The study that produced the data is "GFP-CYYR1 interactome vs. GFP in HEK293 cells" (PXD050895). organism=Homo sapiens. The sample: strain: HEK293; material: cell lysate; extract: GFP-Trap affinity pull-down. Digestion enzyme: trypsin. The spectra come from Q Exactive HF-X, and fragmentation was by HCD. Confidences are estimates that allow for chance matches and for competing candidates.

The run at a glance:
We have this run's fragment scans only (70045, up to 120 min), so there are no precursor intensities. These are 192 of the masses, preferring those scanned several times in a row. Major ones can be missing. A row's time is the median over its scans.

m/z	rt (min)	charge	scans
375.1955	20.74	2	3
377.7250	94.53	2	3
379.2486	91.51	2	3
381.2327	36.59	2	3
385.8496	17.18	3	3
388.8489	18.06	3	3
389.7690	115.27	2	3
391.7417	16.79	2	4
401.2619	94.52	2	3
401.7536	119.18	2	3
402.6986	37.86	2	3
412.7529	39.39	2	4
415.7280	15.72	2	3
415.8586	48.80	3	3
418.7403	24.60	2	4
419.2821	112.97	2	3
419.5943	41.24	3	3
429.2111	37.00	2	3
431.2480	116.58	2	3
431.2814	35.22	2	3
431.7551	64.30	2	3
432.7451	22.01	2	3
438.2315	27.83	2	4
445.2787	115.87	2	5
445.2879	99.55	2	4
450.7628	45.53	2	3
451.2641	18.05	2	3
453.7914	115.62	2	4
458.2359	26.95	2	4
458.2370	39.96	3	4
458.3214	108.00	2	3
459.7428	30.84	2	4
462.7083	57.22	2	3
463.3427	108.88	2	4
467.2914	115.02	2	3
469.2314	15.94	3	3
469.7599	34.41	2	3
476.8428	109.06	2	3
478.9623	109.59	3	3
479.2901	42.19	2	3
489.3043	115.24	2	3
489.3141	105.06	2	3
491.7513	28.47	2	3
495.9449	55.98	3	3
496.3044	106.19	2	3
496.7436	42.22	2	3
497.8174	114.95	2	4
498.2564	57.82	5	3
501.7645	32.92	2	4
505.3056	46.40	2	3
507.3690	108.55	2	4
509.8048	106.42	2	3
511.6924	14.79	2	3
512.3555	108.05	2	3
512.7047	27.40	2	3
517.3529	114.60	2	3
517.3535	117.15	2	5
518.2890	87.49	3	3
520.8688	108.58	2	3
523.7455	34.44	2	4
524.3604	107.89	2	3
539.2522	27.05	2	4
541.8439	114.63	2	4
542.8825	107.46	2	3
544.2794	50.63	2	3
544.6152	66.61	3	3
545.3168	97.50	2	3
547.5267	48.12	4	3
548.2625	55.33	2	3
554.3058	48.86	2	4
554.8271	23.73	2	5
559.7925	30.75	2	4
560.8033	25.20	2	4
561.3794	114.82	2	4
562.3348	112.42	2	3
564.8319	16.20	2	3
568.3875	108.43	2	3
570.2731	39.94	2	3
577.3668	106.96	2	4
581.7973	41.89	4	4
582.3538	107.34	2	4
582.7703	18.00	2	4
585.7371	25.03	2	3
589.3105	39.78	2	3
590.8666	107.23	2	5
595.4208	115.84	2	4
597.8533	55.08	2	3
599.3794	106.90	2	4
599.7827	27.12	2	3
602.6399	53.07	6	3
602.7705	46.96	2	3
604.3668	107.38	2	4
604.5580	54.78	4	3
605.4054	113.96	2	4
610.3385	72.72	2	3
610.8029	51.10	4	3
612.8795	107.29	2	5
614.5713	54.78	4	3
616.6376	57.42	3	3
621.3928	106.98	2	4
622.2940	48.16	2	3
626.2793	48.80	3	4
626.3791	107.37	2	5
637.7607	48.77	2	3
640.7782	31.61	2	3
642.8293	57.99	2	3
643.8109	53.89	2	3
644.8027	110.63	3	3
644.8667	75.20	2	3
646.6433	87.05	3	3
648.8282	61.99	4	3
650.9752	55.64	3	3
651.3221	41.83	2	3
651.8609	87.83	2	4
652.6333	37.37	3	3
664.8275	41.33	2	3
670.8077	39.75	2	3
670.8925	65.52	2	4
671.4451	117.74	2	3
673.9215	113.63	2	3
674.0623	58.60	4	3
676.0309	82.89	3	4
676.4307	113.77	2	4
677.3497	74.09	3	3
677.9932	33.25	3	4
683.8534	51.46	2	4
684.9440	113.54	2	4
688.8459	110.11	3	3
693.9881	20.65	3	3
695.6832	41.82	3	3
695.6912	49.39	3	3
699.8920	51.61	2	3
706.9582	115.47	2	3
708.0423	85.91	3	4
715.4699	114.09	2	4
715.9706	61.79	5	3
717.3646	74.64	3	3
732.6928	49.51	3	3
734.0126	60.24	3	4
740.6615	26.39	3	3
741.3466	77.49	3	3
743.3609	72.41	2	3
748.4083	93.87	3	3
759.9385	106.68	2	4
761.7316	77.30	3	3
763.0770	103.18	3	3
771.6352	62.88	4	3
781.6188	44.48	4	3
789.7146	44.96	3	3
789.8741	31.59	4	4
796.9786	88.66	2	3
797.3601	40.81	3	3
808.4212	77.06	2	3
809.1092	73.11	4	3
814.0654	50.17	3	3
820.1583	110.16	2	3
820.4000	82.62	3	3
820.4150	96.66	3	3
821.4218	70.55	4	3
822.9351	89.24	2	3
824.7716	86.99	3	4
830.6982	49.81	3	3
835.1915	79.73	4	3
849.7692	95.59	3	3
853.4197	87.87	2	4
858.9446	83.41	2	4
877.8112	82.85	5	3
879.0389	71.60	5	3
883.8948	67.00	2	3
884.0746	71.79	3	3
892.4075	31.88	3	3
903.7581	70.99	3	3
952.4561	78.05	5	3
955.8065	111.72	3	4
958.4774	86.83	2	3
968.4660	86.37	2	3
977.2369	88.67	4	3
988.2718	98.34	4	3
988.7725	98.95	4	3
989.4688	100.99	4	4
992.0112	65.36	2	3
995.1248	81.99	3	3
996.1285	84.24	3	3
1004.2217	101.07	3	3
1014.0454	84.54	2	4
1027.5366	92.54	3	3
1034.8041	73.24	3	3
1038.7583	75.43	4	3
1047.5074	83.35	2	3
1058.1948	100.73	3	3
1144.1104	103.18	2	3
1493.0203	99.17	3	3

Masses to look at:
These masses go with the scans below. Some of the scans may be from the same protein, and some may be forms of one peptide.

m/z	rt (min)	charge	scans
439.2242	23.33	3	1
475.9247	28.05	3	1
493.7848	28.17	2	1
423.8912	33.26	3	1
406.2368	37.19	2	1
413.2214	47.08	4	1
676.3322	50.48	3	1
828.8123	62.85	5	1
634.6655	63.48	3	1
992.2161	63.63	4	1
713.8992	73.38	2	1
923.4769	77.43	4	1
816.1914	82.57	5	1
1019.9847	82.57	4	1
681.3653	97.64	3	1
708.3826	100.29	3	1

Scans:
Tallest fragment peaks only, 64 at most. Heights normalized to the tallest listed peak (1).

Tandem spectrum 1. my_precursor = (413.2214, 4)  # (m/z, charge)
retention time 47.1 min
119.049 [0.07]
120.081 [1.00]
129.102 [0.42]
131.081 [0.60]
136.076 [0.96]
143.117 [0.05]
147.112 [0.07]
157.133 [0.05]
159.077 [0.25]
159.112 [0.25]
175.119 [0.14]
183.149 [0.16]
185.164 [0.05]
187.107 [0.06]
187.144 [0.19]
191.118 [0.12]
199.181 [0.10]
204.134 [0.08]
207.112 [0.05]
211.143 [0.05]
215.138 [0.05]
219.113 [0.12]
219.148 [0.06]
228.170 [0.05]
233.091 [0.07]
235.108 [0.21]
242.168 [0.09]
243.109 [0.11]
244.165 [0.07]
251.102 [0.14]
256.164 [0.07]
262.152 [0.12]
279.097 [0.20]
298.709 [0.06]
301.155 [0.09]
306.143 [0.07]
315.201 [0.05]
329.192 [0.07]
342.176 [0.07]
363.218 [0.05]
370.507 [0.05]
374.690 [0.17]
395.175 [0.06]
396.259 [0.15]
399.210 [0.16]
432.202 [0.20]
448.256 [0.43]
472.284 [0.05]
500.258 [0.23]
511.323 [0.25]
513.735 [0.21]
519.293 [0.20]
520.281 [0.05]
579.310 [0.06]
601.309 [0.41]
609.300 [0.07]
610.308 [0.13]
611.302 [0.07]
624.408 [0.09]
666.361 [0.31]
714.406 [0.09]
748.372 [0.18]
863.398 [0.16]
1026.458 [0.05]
Likeliest peptide: SVKVPIYDFTTHSR (99%)
Fragment assignments: imm(F) = 120.08, imm(Y) = 136.08, y5 = 601.31, b5 = 511.32, a2 = 159.11, y4 = 500.26, y8++ = 513.74, y7++ = 432.20, internal-YD = 279.10, y6 = 748.37, y6++ = 374.69, internal-PI-CO = 183.15, y7 = 863.40, y3 = 399.21, b4-H2O = 396.26, y1 = 175.12, internal-YD-CO = 251.10, y2 = 262.15, y5++ = 301.16, b6 = 624.41, b5++ = 256.16, b2 = 187.11, internal-PI = 211.14, b3 = 315.20, y8 = 1026.46, internal-VK = 228.17

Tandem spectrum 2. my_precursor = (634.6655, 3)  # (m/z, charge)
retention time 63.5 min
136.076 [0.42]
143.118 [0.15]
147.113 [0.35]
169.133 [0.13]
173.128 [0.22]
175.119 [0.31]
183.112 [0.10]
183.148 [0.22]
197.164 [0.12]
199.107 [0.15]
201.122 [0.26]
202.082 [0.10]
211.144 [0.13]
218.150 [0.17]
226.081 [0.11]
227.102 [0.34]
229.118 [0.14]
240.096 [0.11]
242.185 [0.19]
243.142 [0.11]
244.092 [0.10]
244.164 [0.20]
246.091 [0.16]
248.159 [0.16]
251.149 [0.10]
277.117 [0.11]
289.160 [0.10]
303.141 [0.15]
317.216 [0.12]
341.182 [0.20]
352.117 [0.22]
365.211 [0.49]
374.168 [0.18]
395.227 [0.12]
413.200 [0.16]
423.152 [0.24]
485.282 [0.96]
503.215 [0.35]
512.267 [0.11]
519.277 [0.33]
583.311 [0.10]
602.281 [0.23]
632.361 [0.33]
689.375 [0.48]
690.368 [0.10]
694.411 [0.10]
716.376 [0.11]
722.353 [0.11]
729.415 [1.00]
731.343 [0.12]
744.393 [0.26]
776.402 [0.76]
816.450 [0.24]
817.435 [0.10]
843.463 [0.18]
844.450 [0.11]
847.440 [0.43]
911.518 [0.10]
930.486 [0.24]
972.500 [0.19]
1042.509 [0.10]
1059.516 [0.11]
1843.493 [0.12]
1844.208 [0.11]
Likeliest peptide: KIPEFEVENSPLSDVAK (99%)
Fragment assignments: y7 = 729.42, y7++ = 365.21, y1 = 147.11, internal-PEFE = 503.22, y6 = 632.36, y5 = 519.28, y2-NH3 = 201.12, b6 = 744.39, y8 = 816.45, y9 = 930.49, internal-PEFEV = 602.28, b8 = 972.50, b2 = 242.19, b7 = 843.46, internal-PEF = 374.17, y2 = 218.15, internal-PLSD = 413.20, y3 = 317.22, y10 = 1059.52, y10-NH3 = 1042.51, internal-PLSDVA = 583.31

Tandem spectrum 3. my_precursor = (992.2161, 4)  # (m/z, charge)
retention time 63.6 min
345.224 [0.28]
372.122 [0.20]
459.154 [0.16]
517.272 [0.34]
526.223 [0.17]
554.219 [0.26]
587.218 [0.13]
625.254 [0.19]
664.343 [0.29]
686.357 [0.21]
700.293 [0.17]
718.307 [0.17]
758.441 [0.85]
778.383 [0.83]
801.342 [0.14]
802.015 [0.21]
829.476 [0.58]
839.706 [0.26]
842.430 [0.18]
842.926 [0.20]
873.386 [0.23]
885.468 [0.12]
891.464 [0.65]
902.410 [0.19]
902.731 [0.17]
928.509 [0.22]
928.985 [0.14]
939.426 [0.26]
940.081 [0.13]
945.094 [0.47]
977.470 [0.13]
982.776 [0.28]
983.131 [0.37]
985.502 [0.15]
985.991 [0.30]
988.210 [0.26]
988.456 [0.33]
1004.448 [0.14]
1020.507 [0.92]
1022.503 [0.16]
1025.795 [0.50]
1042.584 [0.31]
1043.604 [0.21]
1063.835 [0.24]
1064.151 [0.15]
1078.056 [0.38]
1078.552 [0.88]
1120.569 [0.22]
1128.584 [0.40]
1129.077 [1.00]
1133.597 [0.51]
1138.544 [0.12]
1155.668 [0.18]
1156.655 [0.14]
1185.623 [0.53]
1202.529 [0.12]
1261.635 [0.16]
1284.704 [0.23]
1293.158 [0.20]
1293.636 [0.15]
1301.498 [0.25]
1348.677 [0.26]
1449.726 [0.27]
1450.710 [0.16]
Likeliest peptide: SEEAHAEDSVMDHHFRKPANDITSQLEINFGDLGR (90%)
Fragment assignments: y9 = 1020.51, y7 = 778.38, y8 = 891.46, y10 = 1133.60, b27+++ = 1025.80, b25+++ = 945.09, y5 = 517.27, y6 = 664.34, b26+++ = 982.78, y3 = 345.22, y13 = 1449.73, b5 = 554.22, y12 = 1348.68, b22+++ = 839.71, b12 = 1301.50, b23+++ = 873.39, b21+++ = 802.02, b24+++ = 902.41, b6 = 625.25, a5 = 526.22, y11 = 1261.64, b21++ = 1202.53

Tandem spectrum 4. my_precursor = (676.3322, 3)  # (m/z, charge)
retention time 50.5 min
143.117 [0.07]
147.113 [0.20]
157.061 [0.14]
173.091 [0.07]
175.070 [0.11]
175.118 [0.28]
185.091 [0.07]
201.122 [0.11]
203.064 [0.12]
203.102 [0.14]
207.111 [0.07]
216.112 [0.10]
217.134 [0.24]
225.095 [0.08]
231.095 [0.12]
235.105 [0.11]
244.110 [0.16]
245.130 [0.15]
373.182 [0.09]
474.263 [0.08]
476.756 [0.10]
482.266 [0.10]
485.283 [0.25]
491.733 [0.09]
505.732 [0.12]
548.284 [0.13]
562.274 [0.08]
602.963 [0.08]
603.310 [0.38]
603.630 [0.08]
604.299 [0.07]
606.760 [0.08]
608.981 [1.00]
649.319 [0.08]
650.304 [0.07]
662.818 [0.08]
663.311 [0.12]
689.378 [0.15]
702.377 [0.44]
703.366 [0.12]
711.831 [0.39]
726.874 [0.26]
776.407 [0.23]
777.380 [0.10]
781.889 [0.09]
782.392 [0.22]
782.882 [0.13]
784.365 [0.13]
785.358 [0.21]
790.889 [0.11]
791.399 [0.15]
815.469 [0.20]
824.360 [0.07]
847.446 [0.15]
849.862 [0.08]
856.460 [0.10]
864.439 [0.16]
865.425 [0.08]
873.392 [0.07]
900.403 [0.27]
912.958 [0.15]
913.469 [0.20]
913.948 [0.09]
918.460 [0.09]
Likeliest peptide: SDPFQKEQDHLVEEVAR (99%)
Fragment assignments: y15+++ = 608.98, y6 = 702.38, y5 = 603.31, y1 = 175.12, y12++ = 726.87, y13-NH3++ = 782.39, y7 = 815.47, y14++ = 864.44, y15++ = 912.96, b11++ = 663.31, b2 = 203.06, a2 = 175.07, y8++ = 476.76, b13++ = 777.38, y13-H2O++ = 781.89, b10++ = 606.76, y4 = 474.26, y11++ = 662.82

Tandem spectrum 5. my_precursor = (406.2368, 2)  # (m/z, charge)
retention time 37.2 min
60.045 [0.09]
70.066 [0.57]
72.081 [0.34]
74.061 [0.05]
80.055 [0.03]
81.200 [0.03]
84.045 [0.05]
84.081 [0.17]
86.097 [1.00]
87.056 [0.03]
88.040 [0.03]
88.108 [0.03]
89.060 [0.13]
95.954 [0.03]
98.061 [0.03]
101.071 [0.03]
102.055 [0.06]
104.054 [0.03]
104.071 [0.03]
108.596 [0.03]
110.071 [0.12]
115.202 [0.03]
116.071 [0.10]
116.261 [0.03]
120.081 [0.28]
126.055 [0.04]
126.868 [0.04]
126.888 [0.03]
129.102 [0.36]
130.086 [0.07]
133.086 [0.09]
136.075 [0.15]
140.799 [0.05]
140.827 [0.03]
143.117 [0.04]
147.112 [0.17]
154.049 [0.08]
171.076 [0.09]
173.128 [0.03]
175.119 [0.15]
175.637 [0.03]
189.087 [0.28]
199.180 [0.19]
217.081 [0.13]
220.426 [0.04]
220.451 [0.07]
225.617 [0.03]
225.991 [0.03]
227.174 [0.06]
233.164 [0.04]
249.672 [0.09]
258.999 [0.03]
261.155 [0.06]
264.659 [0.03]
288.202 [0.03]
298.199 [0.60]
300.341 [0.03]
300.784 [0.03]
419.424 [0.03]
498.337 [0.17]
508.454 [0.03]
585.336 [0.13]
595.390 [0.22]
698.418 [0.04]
Likeliest peptide: SEPPLLR (85%)
Fragment assignments: imm(L/I) = 86.10, y5++ = 298.20, imm(P) = 70.07, a2 = 189.09, y5 = 595.39, internal-LL-CO = 199.18, y4 = 498.34, y1 = 175.12, b2 = 217.08, a1 = 60.05, y4++ = 249.67, imm(E) = 102.06, internal-LL = 227.17, imm(E-H2O) = 84.05, y2 = 288.20

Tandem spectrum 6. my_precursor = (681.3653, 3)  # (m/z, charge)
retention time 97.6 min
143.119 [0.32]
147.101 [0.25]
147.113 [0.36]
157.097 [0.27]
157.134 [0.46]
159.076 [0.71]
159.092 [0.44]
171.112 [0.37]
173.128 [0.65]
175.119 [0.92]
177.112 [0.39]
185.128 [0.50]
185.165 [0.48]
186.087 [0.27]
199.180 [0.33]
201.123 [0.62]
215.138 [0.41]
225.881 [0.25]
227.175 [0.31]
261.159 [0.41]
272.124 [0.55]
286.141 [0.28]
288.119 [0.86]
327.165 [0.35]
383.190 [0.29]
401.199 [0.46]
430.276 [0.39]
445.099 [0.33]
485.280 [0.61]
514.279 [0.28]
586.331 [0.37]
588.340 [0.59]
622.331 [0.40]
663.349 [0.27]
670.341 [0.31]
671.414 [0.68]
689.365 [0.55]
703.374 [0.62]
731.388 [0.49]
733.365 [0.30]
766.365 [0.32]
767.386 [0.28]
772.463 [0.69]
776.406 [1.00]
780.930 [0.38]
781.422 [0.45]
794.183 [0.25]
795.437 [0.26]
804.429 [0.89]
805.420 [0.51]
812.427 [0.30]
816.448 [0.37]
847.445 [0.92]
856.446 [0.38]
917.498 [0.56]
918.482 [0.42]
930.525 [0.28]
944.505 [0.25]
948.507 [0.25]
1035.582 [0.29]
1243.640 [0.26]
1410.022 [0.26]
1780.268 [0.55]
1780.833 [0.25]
Likeliest peptide: SAELLGLDPTQLTDALTQR (99%)
Fragment assignments: y1 = 175.12, y7 = 804.43, b3 = 288.12, b2 = 159.08, y6 = 703.37, y5 = 588.34, y8 = 917.50, b4 = 401.20, b8-H2O = 781.42, y11++ = 622.33, internal-PTQ = 327.17, y15-H2O++ = 812.43, b4-H2O = 383.19, b5 = 514.28, y11 = 1243.64

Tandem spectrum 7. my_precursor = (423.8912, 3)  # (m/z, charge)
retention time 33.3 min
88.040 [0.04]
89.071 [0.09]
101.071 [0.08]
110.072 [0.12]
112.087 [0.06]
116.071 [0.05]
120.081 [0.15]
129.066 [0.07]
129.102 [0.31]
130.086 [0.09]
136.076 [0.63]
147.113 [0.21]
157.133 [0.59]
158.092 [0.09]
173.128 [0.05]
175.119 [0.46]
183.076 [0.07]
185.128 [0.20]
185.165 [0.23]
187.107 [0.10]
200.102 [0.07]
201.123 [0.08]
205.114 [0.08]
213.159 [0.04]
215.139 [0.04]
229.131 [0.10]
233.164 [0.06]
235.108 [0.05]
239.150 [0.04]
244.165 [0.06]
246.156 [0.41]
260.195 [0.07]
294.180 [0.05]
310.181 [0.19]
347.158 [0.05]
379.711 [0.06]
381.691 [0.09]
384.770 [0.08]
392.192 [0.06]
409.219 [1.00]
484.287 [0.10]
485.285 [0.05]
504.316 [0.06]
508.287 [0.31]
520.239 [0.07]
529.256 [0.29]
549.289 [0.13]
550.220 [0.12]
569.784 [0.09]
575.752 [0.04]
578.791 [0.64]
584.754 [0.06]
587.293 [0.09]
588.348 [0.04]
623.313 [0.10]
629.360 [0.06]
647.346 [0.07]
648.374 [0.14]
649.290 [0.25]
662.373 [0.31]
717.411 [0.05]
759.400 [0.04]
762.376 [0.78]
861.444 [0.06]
Likeliest peptide: IVRDYDVYAR (99%)
Fragment assignments: y3 = 409.22, b6 = 762.38, y9++ = 578.79, imm(Y) = 136.08, y1 = 175.12, y2 = 246.16, y4 = 508.29, y8++ = 529.26, a2 = 185.17, b4 = 484.29, y5 = 623.31, y2-NH3 = 229.13, b6++ = 381.69, y1-NH3 = 158.09, y9-H2O++ = 569.78, y3++ = 205.11, b5 = 647.35, y3-NH3 = 392.19, b7 = 861.44, imm(R-NH3) = 112.09, internal-YA = 235.11, b2 = 213.16, imm(D) = 88.04

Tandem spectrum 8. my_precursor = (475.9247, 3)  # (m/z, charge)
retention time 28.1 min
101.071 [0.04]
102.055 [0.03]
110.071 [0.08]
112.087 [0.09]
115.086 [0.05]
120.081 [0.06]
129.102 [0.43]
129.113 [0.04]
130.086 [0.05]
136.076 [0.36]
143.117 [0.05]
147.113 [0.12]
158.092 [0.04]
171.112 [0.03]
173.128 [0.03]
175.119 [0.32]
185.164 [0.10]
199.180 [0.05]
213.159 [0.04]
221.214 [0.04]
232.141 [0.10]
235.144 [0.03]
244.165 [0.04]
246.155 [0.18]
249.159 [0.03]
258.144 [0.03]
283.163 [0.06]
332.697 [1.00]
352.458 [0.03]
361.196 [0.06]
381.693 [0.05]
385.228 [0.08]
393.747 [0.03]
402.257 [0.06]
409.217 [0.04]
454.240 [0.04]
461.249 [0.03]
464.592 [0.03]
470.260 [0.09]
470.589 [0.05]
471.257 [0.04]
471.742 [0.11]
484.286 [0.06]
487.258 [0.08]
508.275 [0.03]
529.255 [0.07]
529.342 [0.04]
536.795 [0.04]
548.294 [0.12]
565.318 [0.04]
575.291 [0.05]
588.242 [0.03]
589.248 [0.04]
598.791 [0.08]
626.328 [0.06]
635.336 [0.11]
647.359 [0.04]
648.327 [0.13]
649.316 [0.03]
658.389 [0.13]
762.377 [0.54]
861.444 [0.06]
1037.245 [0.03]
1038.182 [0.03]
Compared with scan 7, the neutral mass is about 156.10 Da heavier. The peaks in common include that scan's b2, b4, b6, b6++, b7 and y1. Moved by the same mass, divided by the ion's charge: scan 7's y2 to 402.26 (y3 here), y3 to 565.32 (y4 here), y3++ to 283.16 (y4++ here).
Likeliest peptide: IVRDYDVYARR (99%)
Fragment assignments: y5++ = 332.70, b6 = 762.38, imm(Y) = 136.08, y1 = 175.12, y10-NH3++ = 648.33, y4-NH3 = 548.29, y7++ = 471.74, a2 = 185.16, imm(R-NH3) = 112.09, y3-NH3 = 385.23, y9-NH3++ = 598.79, y8++ = 529.26, b4 = 484.29, b10++ = 626.33, y3 = 402.26, y4++ = 283.16, b7 = 861.44, b6++ = 381.69, y4 = 565.32, b2 = 213.16, y1-NH3 = 158.09, imm(R) = 129.11

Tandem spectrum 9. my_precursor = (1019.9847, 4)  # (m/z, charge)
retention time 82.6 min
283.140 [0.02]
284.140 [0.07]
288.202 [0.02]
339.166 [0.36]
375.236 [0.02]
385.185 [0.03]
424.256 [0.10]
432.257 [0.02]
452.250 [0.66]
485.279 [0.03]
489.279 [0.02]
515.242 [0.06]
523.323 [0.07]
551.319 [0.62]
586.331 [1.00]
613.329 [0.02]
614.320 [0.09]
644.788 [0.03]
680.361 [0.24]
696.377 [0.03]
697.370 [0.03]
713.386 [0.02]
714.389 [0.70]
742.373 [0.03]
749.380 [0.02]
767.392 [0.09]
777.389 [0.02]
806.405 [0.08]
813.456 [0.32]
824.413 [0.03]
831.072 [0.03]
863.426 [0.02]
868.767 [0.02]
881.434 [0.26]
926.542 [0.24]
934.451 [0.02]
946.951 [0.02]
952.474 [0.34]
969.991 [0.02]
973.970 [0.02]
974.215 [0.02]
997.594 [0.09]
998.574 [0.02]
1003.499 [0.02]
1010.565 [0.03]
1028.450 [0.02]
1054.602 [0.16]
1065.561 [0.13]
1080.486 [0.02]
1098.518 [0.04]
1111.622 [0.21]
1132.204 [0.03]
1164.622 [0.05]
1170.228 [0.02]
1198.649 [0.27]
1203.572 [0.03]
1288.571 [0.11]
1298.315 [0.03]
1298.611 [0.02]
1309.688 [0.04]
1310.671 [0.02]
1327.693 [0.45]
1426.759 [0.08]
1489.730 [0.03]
Likeliest peptide: NAPWTLTPEFLAEHRIDFVAHDDIPYSSAGSDDVYK (60%)
Fragment assignments: y12 = 1288.57, y29+++ = 1098.52, y32+++ = 1203.57, y12++ = 644.79, y30+++ = 1132.20, y10 = 1028.45, b3 = 283.14

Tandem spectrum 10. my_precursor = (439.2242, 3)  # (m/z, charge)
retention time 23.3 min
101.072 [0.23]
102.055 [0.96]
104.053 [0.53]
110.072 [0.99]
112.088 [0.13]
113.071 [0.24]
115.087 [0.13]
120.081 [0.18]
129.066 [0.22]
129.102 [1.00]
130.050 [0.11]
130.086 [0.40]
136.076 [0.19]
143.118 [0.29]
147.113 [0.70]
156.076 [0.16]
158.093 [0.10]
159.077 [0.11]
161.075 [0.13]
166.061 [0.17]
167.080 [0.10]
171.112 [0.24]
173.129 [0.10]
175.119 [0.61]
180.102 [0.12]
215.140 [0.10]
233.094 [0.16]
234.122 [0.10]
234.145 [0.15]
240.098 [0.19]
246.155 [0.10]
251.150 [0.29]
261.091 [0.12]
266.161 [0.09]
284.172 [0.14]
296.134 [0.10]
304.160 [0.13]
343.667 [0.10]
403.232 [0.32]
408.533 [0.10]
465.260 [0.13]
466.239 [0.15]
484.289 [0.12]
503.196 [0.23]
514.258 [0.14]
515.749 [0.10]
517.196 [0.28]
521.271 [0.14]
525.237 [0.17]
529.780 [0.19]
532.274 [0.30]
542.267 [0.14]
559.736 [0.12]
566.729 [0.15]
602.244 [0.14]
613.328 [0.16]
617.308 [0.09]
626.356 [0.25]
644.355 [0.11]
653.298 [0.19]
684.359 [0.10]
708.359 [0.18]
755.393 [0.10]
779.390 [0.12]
Likeliest peptide: EQERQLEVER (99%)
Fragment assignments: a1 = 102.06, y1 = 175.12, y3 = 403.23, y4 = 532.27, imm(Q) = 101.07, b5-H2O = 653.30, b2-H2O = 240.10, y8++ = 529.78, b4-H2O = 525.24, internal-QERQ = 542.27, y8-NH3++ = 521.27, y4-H2O = 514.26, y2 = 304.16, y7++ = 465.26, imm(R-NH3) = 112.09, y1-NH3 = 158.09, y6-H2O = 755.39

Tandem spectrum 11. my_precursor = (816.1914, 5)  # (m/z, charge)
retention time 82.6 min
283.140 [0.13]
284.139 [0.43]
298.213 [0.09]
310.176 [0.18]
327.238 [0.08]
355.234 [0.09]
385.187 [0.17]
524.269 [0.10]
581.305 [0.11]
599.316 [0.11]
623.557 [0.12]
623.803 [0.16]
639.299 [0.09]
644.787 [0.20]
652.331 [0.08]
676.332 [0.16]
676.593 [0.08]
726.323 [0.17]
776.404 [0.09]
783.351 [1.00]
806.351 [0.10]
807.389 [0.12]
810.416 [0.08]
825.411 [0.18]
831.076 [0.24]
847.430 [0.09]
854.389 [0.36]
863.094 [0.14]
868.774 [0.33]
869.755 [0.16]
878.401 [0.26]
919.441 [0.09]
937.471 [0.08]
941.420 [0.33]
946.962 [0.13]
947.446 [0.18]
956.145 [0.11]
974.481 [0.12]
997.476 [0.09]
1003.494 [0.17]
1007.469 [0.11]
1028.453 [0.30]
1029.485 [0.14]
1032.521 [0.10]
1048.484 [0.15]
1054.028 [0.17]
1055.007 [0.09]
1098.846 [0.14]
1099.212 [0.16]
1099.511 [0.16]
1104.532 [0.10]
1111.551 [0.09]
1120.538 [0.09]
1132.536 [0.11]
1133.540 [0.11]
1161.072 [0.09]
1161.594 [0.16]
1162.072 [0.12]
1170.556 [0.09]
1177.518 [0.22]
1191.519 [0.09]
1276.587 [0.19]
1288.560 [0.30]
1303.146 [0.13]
Likeliest peptide: NAPWTLTPEFLAEHRIDFVAHDDIPYSSAGSDDVYK (90%)
Fragment assignments: y7 = 783.35, y8 = 854.39, y9 = 941.42, y10 = 1028.45, y12 = 1288.56, y12++ = 644.79, y2 = 310.18, y6 = 726.32, internal-PWT = 385.19, b3 = 283.14, internal-PWTLT = 599.32, y4 = 524.27, y5 = 639.30, y11 = 1191.52

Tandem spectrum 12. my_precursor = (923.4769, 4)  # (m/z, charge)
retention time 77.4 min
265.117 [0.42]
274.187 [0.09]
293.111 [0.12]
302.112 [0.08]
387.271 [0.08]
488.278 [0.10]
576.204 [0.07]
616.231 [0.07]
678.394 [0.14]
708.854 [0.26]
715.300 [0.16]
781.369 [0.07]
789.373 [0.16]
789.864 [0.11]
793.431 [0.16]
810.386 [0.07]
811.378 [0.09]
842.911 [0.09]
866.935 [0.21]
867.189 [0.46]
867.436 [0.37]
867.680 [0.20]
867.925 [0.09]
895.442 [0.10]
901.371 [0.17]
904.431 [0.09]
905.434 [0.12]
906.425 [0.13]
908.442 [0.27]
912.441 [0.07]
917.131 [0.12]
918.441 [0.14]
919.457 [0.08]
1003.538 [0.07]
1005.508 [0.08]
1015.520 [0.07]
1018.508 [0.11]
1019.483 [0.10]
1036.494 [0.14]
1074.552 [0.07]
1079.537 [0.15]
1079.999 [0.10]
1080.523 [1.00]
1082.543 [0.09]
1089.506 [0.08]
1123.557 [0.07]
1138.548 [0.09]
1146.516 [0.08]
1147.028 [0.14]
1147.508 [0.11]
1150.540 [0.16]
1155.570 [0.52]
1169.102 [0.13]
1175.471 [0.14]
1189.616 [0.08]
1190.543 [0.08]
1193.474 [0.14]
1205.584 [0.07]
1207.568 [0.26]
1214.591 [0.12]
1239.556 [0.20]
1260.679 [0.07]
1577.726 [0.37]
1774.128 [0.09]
Likeliest peptide: IIPKPEFPRADGIVPETWIDGPKDTSVEDALER (60%)
Fragment assignments: y29+++ = 1080.52, y31+++ = 1155.57, y31++++ isotope = 867.19, y31++++ 2nd isotope = 867.44, y13++ = 708.85, y31++++ = 866.94, y31++++ 3rd isotope = 867.68, y8 = 918.44, y9 = 1019.48, y4 = 488.28, y22-NH3++ = 1205.58, b18-NH3++ = 1015.52
Likely interfering peptide: EYWDYEAHVPSWGNQDDYQLVR (3+), giving y2 = 274.19, b2 = 293.11, y3 = 387.27, y7 = 908.44, y8 = 1036.49, y9 = 1150.54, b9 = 1193.47, y13 = 1577.73

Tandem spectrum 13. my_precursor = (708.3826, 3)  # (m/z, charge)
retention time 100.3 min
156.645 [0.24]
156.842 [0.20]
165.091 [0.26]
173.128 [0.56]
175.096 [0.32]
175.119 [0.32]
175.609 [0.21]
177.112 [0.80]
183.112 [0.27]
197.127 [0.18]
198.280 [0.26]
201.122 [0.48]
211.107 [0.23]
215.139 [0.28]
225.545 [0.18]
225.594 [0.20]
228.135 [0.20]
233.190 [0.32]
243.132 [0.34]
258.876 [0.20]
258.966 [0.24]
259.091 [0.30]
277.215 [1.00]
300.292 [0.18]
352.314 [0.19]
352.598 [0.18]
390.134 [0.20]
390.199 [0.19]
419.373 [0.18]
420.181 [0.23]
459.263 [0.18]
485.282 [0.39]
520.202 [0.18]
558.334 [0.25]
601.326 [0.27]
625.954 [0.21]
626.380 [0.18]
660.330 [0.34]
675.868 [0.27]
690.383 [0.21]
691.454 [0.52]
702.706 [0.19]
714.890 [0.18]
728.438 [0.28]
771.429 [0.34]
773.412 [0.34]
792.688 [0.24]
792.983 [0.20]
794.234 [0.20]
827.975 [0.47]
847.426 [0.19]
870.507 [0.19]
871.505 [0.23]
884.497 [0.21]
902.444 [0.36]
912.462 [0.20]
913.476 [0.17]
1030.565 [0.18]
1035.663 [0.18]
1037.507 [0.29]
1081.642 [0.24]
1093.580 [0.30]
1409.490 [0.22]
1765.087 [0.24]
Likeliest peptide: [-17.0265]-QVEEILRLEKEIEDLQR (99%)
Fragment assignments: y13++ = 827.98, y7 = 902.44, y6 = 773.41, y12++ = 771.43, y5 = 660.33, y1 = 175.12, b9 = 1093.58, b11++ = 675.87, a2 = 183.11, b2 = 211.11, prec-NH3+++ = 702.71, y8 = 1030.57, y11++ = 714.89

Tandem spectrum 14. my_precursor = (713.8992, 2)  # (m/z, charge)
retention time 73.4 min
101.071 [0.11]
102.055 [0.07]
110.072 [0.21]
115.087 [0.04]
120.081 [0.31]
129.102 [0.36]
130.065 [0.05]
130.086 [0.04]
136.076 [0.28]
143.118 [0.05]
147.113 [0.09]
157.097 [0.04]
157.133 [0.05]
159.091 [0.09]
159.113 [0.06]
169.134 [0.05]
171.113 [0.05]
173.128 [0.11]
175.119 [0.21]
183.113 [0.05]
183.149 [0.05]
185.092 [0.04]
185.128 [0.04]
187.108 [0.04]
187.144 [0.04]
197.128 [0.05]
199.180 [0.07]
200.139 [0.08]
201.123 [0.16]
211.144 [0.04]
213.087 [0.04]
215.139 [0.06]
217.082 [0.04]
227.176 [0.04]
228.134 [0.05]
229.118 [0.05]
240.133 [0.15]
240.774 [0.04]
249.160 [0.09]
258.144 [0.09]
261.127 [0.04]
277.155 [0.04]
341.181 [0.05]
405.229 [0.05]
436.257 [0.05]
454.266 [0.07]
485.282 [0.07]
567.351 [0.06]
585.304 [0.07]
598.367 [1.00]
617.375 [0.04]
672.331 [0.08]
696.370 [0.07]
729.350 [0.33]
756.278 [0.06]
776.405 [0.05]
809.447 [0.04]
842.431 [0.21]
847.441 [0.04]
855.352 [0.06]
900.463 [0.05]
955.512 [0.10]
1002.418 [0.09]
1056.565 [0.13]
Likeliest peptide: GSLLTILGSPSPER (99%)
Fragment assignments: y7 = 729.35, y1 = 175.12, y8 = 842.43, b3-H2O = 240.13, y10 = 1056.57, y9 = 955.51, b3 = 258.14, y6 = 672.33, imm(E) = 102.06, b5-H2O = 454.27, y5 = 585.30, b6-H2O = 567.35

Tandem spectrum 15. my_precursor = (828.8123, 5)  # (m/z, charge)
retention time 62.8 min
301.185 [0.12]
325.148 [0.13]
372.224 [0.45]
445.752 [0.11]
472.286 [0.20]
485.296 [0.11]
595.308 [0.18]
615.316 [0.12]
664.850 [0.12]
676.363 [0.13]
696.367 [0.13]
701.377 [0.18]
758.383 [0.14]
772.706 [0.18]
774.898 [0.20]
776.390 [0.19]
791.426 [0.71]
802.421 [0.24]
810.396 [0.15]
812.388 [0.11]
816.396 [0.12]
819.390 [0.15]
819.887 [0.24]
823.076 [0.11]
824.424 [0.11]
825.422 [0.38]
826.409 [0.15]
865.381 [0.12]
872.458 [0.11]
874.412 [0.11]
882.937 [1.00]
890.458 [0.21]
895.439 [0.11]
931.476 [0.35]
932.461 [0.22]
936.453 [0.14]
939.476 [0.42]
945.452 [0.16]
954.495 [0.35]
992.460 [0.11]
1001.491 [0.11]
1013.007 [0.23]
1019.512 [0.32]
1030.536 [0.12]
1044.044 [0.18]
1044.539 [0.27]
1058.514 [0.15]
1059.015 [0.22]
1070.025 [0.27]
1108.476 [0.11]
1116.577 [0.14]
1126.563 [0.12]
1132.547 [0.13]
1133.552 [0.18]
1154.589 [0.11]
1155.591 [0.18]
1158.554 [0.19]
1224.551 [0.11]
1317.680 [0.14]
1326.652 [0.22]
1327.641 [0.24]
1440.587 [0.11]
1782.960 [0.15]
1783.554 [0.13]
Likeliest peptide: HKPELSPTPQNVQTDDTLNFLDTCDLHTEHIKPSLR (90%)
Fragment assignments: y15++ = 882.94, y16++ = 939.48, y14++ = 825.42, y18++ = 1070.03, y17++ = 1013.01, b19++ isotope = 1059.02, b8 = 890.46, y4 = 472.29, y13++ = 774.90, b19++ = 1058.51, b17-NH3++ = 936.45, b12++ = 664.85, y19++ = 1126.56, b11++ = 615.32, b8-H2O = 872.46, y23+++ = 895.44, y15-NH3++ = 874.41, b18++ = 1001.49

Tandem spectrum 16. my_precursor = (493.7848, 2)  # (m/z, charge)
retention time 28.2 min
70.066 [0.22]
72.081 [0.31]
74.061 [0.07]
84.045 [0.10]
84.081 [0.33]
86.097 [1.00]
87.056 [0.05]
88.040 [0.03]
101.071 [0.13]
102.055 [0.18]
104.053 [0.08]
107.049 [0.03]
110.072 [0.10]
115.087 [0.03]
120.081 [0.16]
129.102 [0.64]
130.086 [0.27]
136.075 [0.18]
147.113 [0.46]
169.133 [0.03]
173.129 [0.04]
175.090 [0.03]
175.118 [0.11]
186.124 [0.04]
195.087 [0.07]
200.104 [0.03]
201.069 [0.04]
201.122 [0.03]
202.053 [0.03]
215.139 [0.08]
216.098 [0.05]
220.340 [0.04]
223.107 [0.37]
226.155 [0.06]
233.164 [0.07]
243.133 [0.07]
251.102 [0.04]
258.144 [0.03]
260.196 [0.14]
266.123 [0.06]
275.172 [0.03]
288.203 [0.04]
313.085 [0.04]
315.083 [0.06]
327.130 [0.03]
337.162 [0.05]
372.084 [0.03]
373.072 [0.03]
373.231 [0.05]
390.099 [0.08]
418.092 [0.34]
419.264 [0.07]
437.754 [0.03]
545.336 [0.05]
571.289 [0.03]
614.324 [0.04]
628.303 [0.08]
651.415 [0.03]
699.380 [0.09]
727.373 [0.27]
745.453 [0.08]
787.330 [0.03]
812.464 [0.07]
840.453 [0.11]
Likeliest peptide: GRDIEGVIK (98%)
Fragment assignments: imm(L/I) = 86.10, y1-H2O = 129.10, y1 = 147.11, imm(K-NH3) = 84.08, imm(V) = 72.08, y1-NH3 = 130.09, b7 = 727.37, imm(E) = 102.06, y2 = 260.20, b8 = 840.45, imm(E-H2O) = 84.05, a7 = 699.38, b6 = 628.30, a8 = 812.46, y5 = 545.34, b5 = 571.29, imm(D) = 88.04

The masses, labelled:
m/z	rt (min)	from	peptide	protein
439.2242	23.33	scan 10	EQERQLEVER	TBCC
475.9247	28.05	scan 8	IVRDYDVYARR	PCYT1A (or a close relative)
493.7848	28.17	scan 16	GRDIEGVIK	UCKL1
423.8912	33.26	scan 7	IVRDYDVYAR	PCYT1A (or a close relative)
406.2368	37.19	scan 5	SEPPLLR	UCKL1
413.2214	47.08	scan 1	SVKVPIYDFTTHSR	UCKL1
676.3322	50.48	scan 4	SDPFQKEQDHLVEEVAR	HAUS6
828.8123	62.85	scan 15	HKPELSPTPQNVQTDDTLNFLDTCDLHTEHIKPSLR	HAUS6
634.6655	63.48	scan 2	KIPEFEVENSPLSDVAK	HAUS6
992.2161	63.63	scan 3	SEEAHAEDSVMDHHFRKPANDITSQLEINFGDLGR	SERBP1
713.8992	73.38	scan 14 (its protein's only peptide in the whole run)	GSLLTILGSPSPER	CCDC102A (rests on one peptide)
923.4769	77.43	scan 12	IIPKPEFPRADGIVPETWIDGPKDTSVEDALER (uncertain)	MRPL24, if the peptide is right
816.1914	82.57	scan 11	NAPWTLTPEFLAEHRIDFVAHDDIPYSSAGSDDVYK	PCYT1A
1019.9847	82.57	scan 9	NAPWTLTPEFLAEHRIDFVAHDDIPYSSAGSDDVYK (uncertain)	PCYT1A, if the peptide is right
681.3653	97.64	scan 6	SAELLGLDPTQLTDALTQR	MYO10
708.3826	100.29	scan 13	[-17.0265]-QVEEILRLEKEIEDLQR	MYO10

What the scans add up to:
- Scans 1, 5 and 16: 3 peptides of Uridine-cytidine kinase-like 1 (UCKL1, Q9NWZ5). These scans cover residues 67-73, 177-190 and 246-254 of its 548 residues.
- Scans 2, 4 and 15: 3 peptides of HAUS augmin-like complex subunit 6 (HAUS6, Q7Z4H7). These scans cover residues 498-514, 530-546 and 862-897 of its 955 residues.
- Scans 6 and 13: 2 peptides of Unconventional myosin-X (MYO10, Q9HD67). These scans cover residues 358-376 and 886-902 of its 2058 residues.
- Scans 7, 8 and 11: 3 peptides of Choline-phosphate cytidylyltransferase A (PCYT1A, P49585). These scans cover residues 148-183 and 209-219 of its 367 residues. 2 of the peptides could also come from a close relative. Scan 9 may belong here too.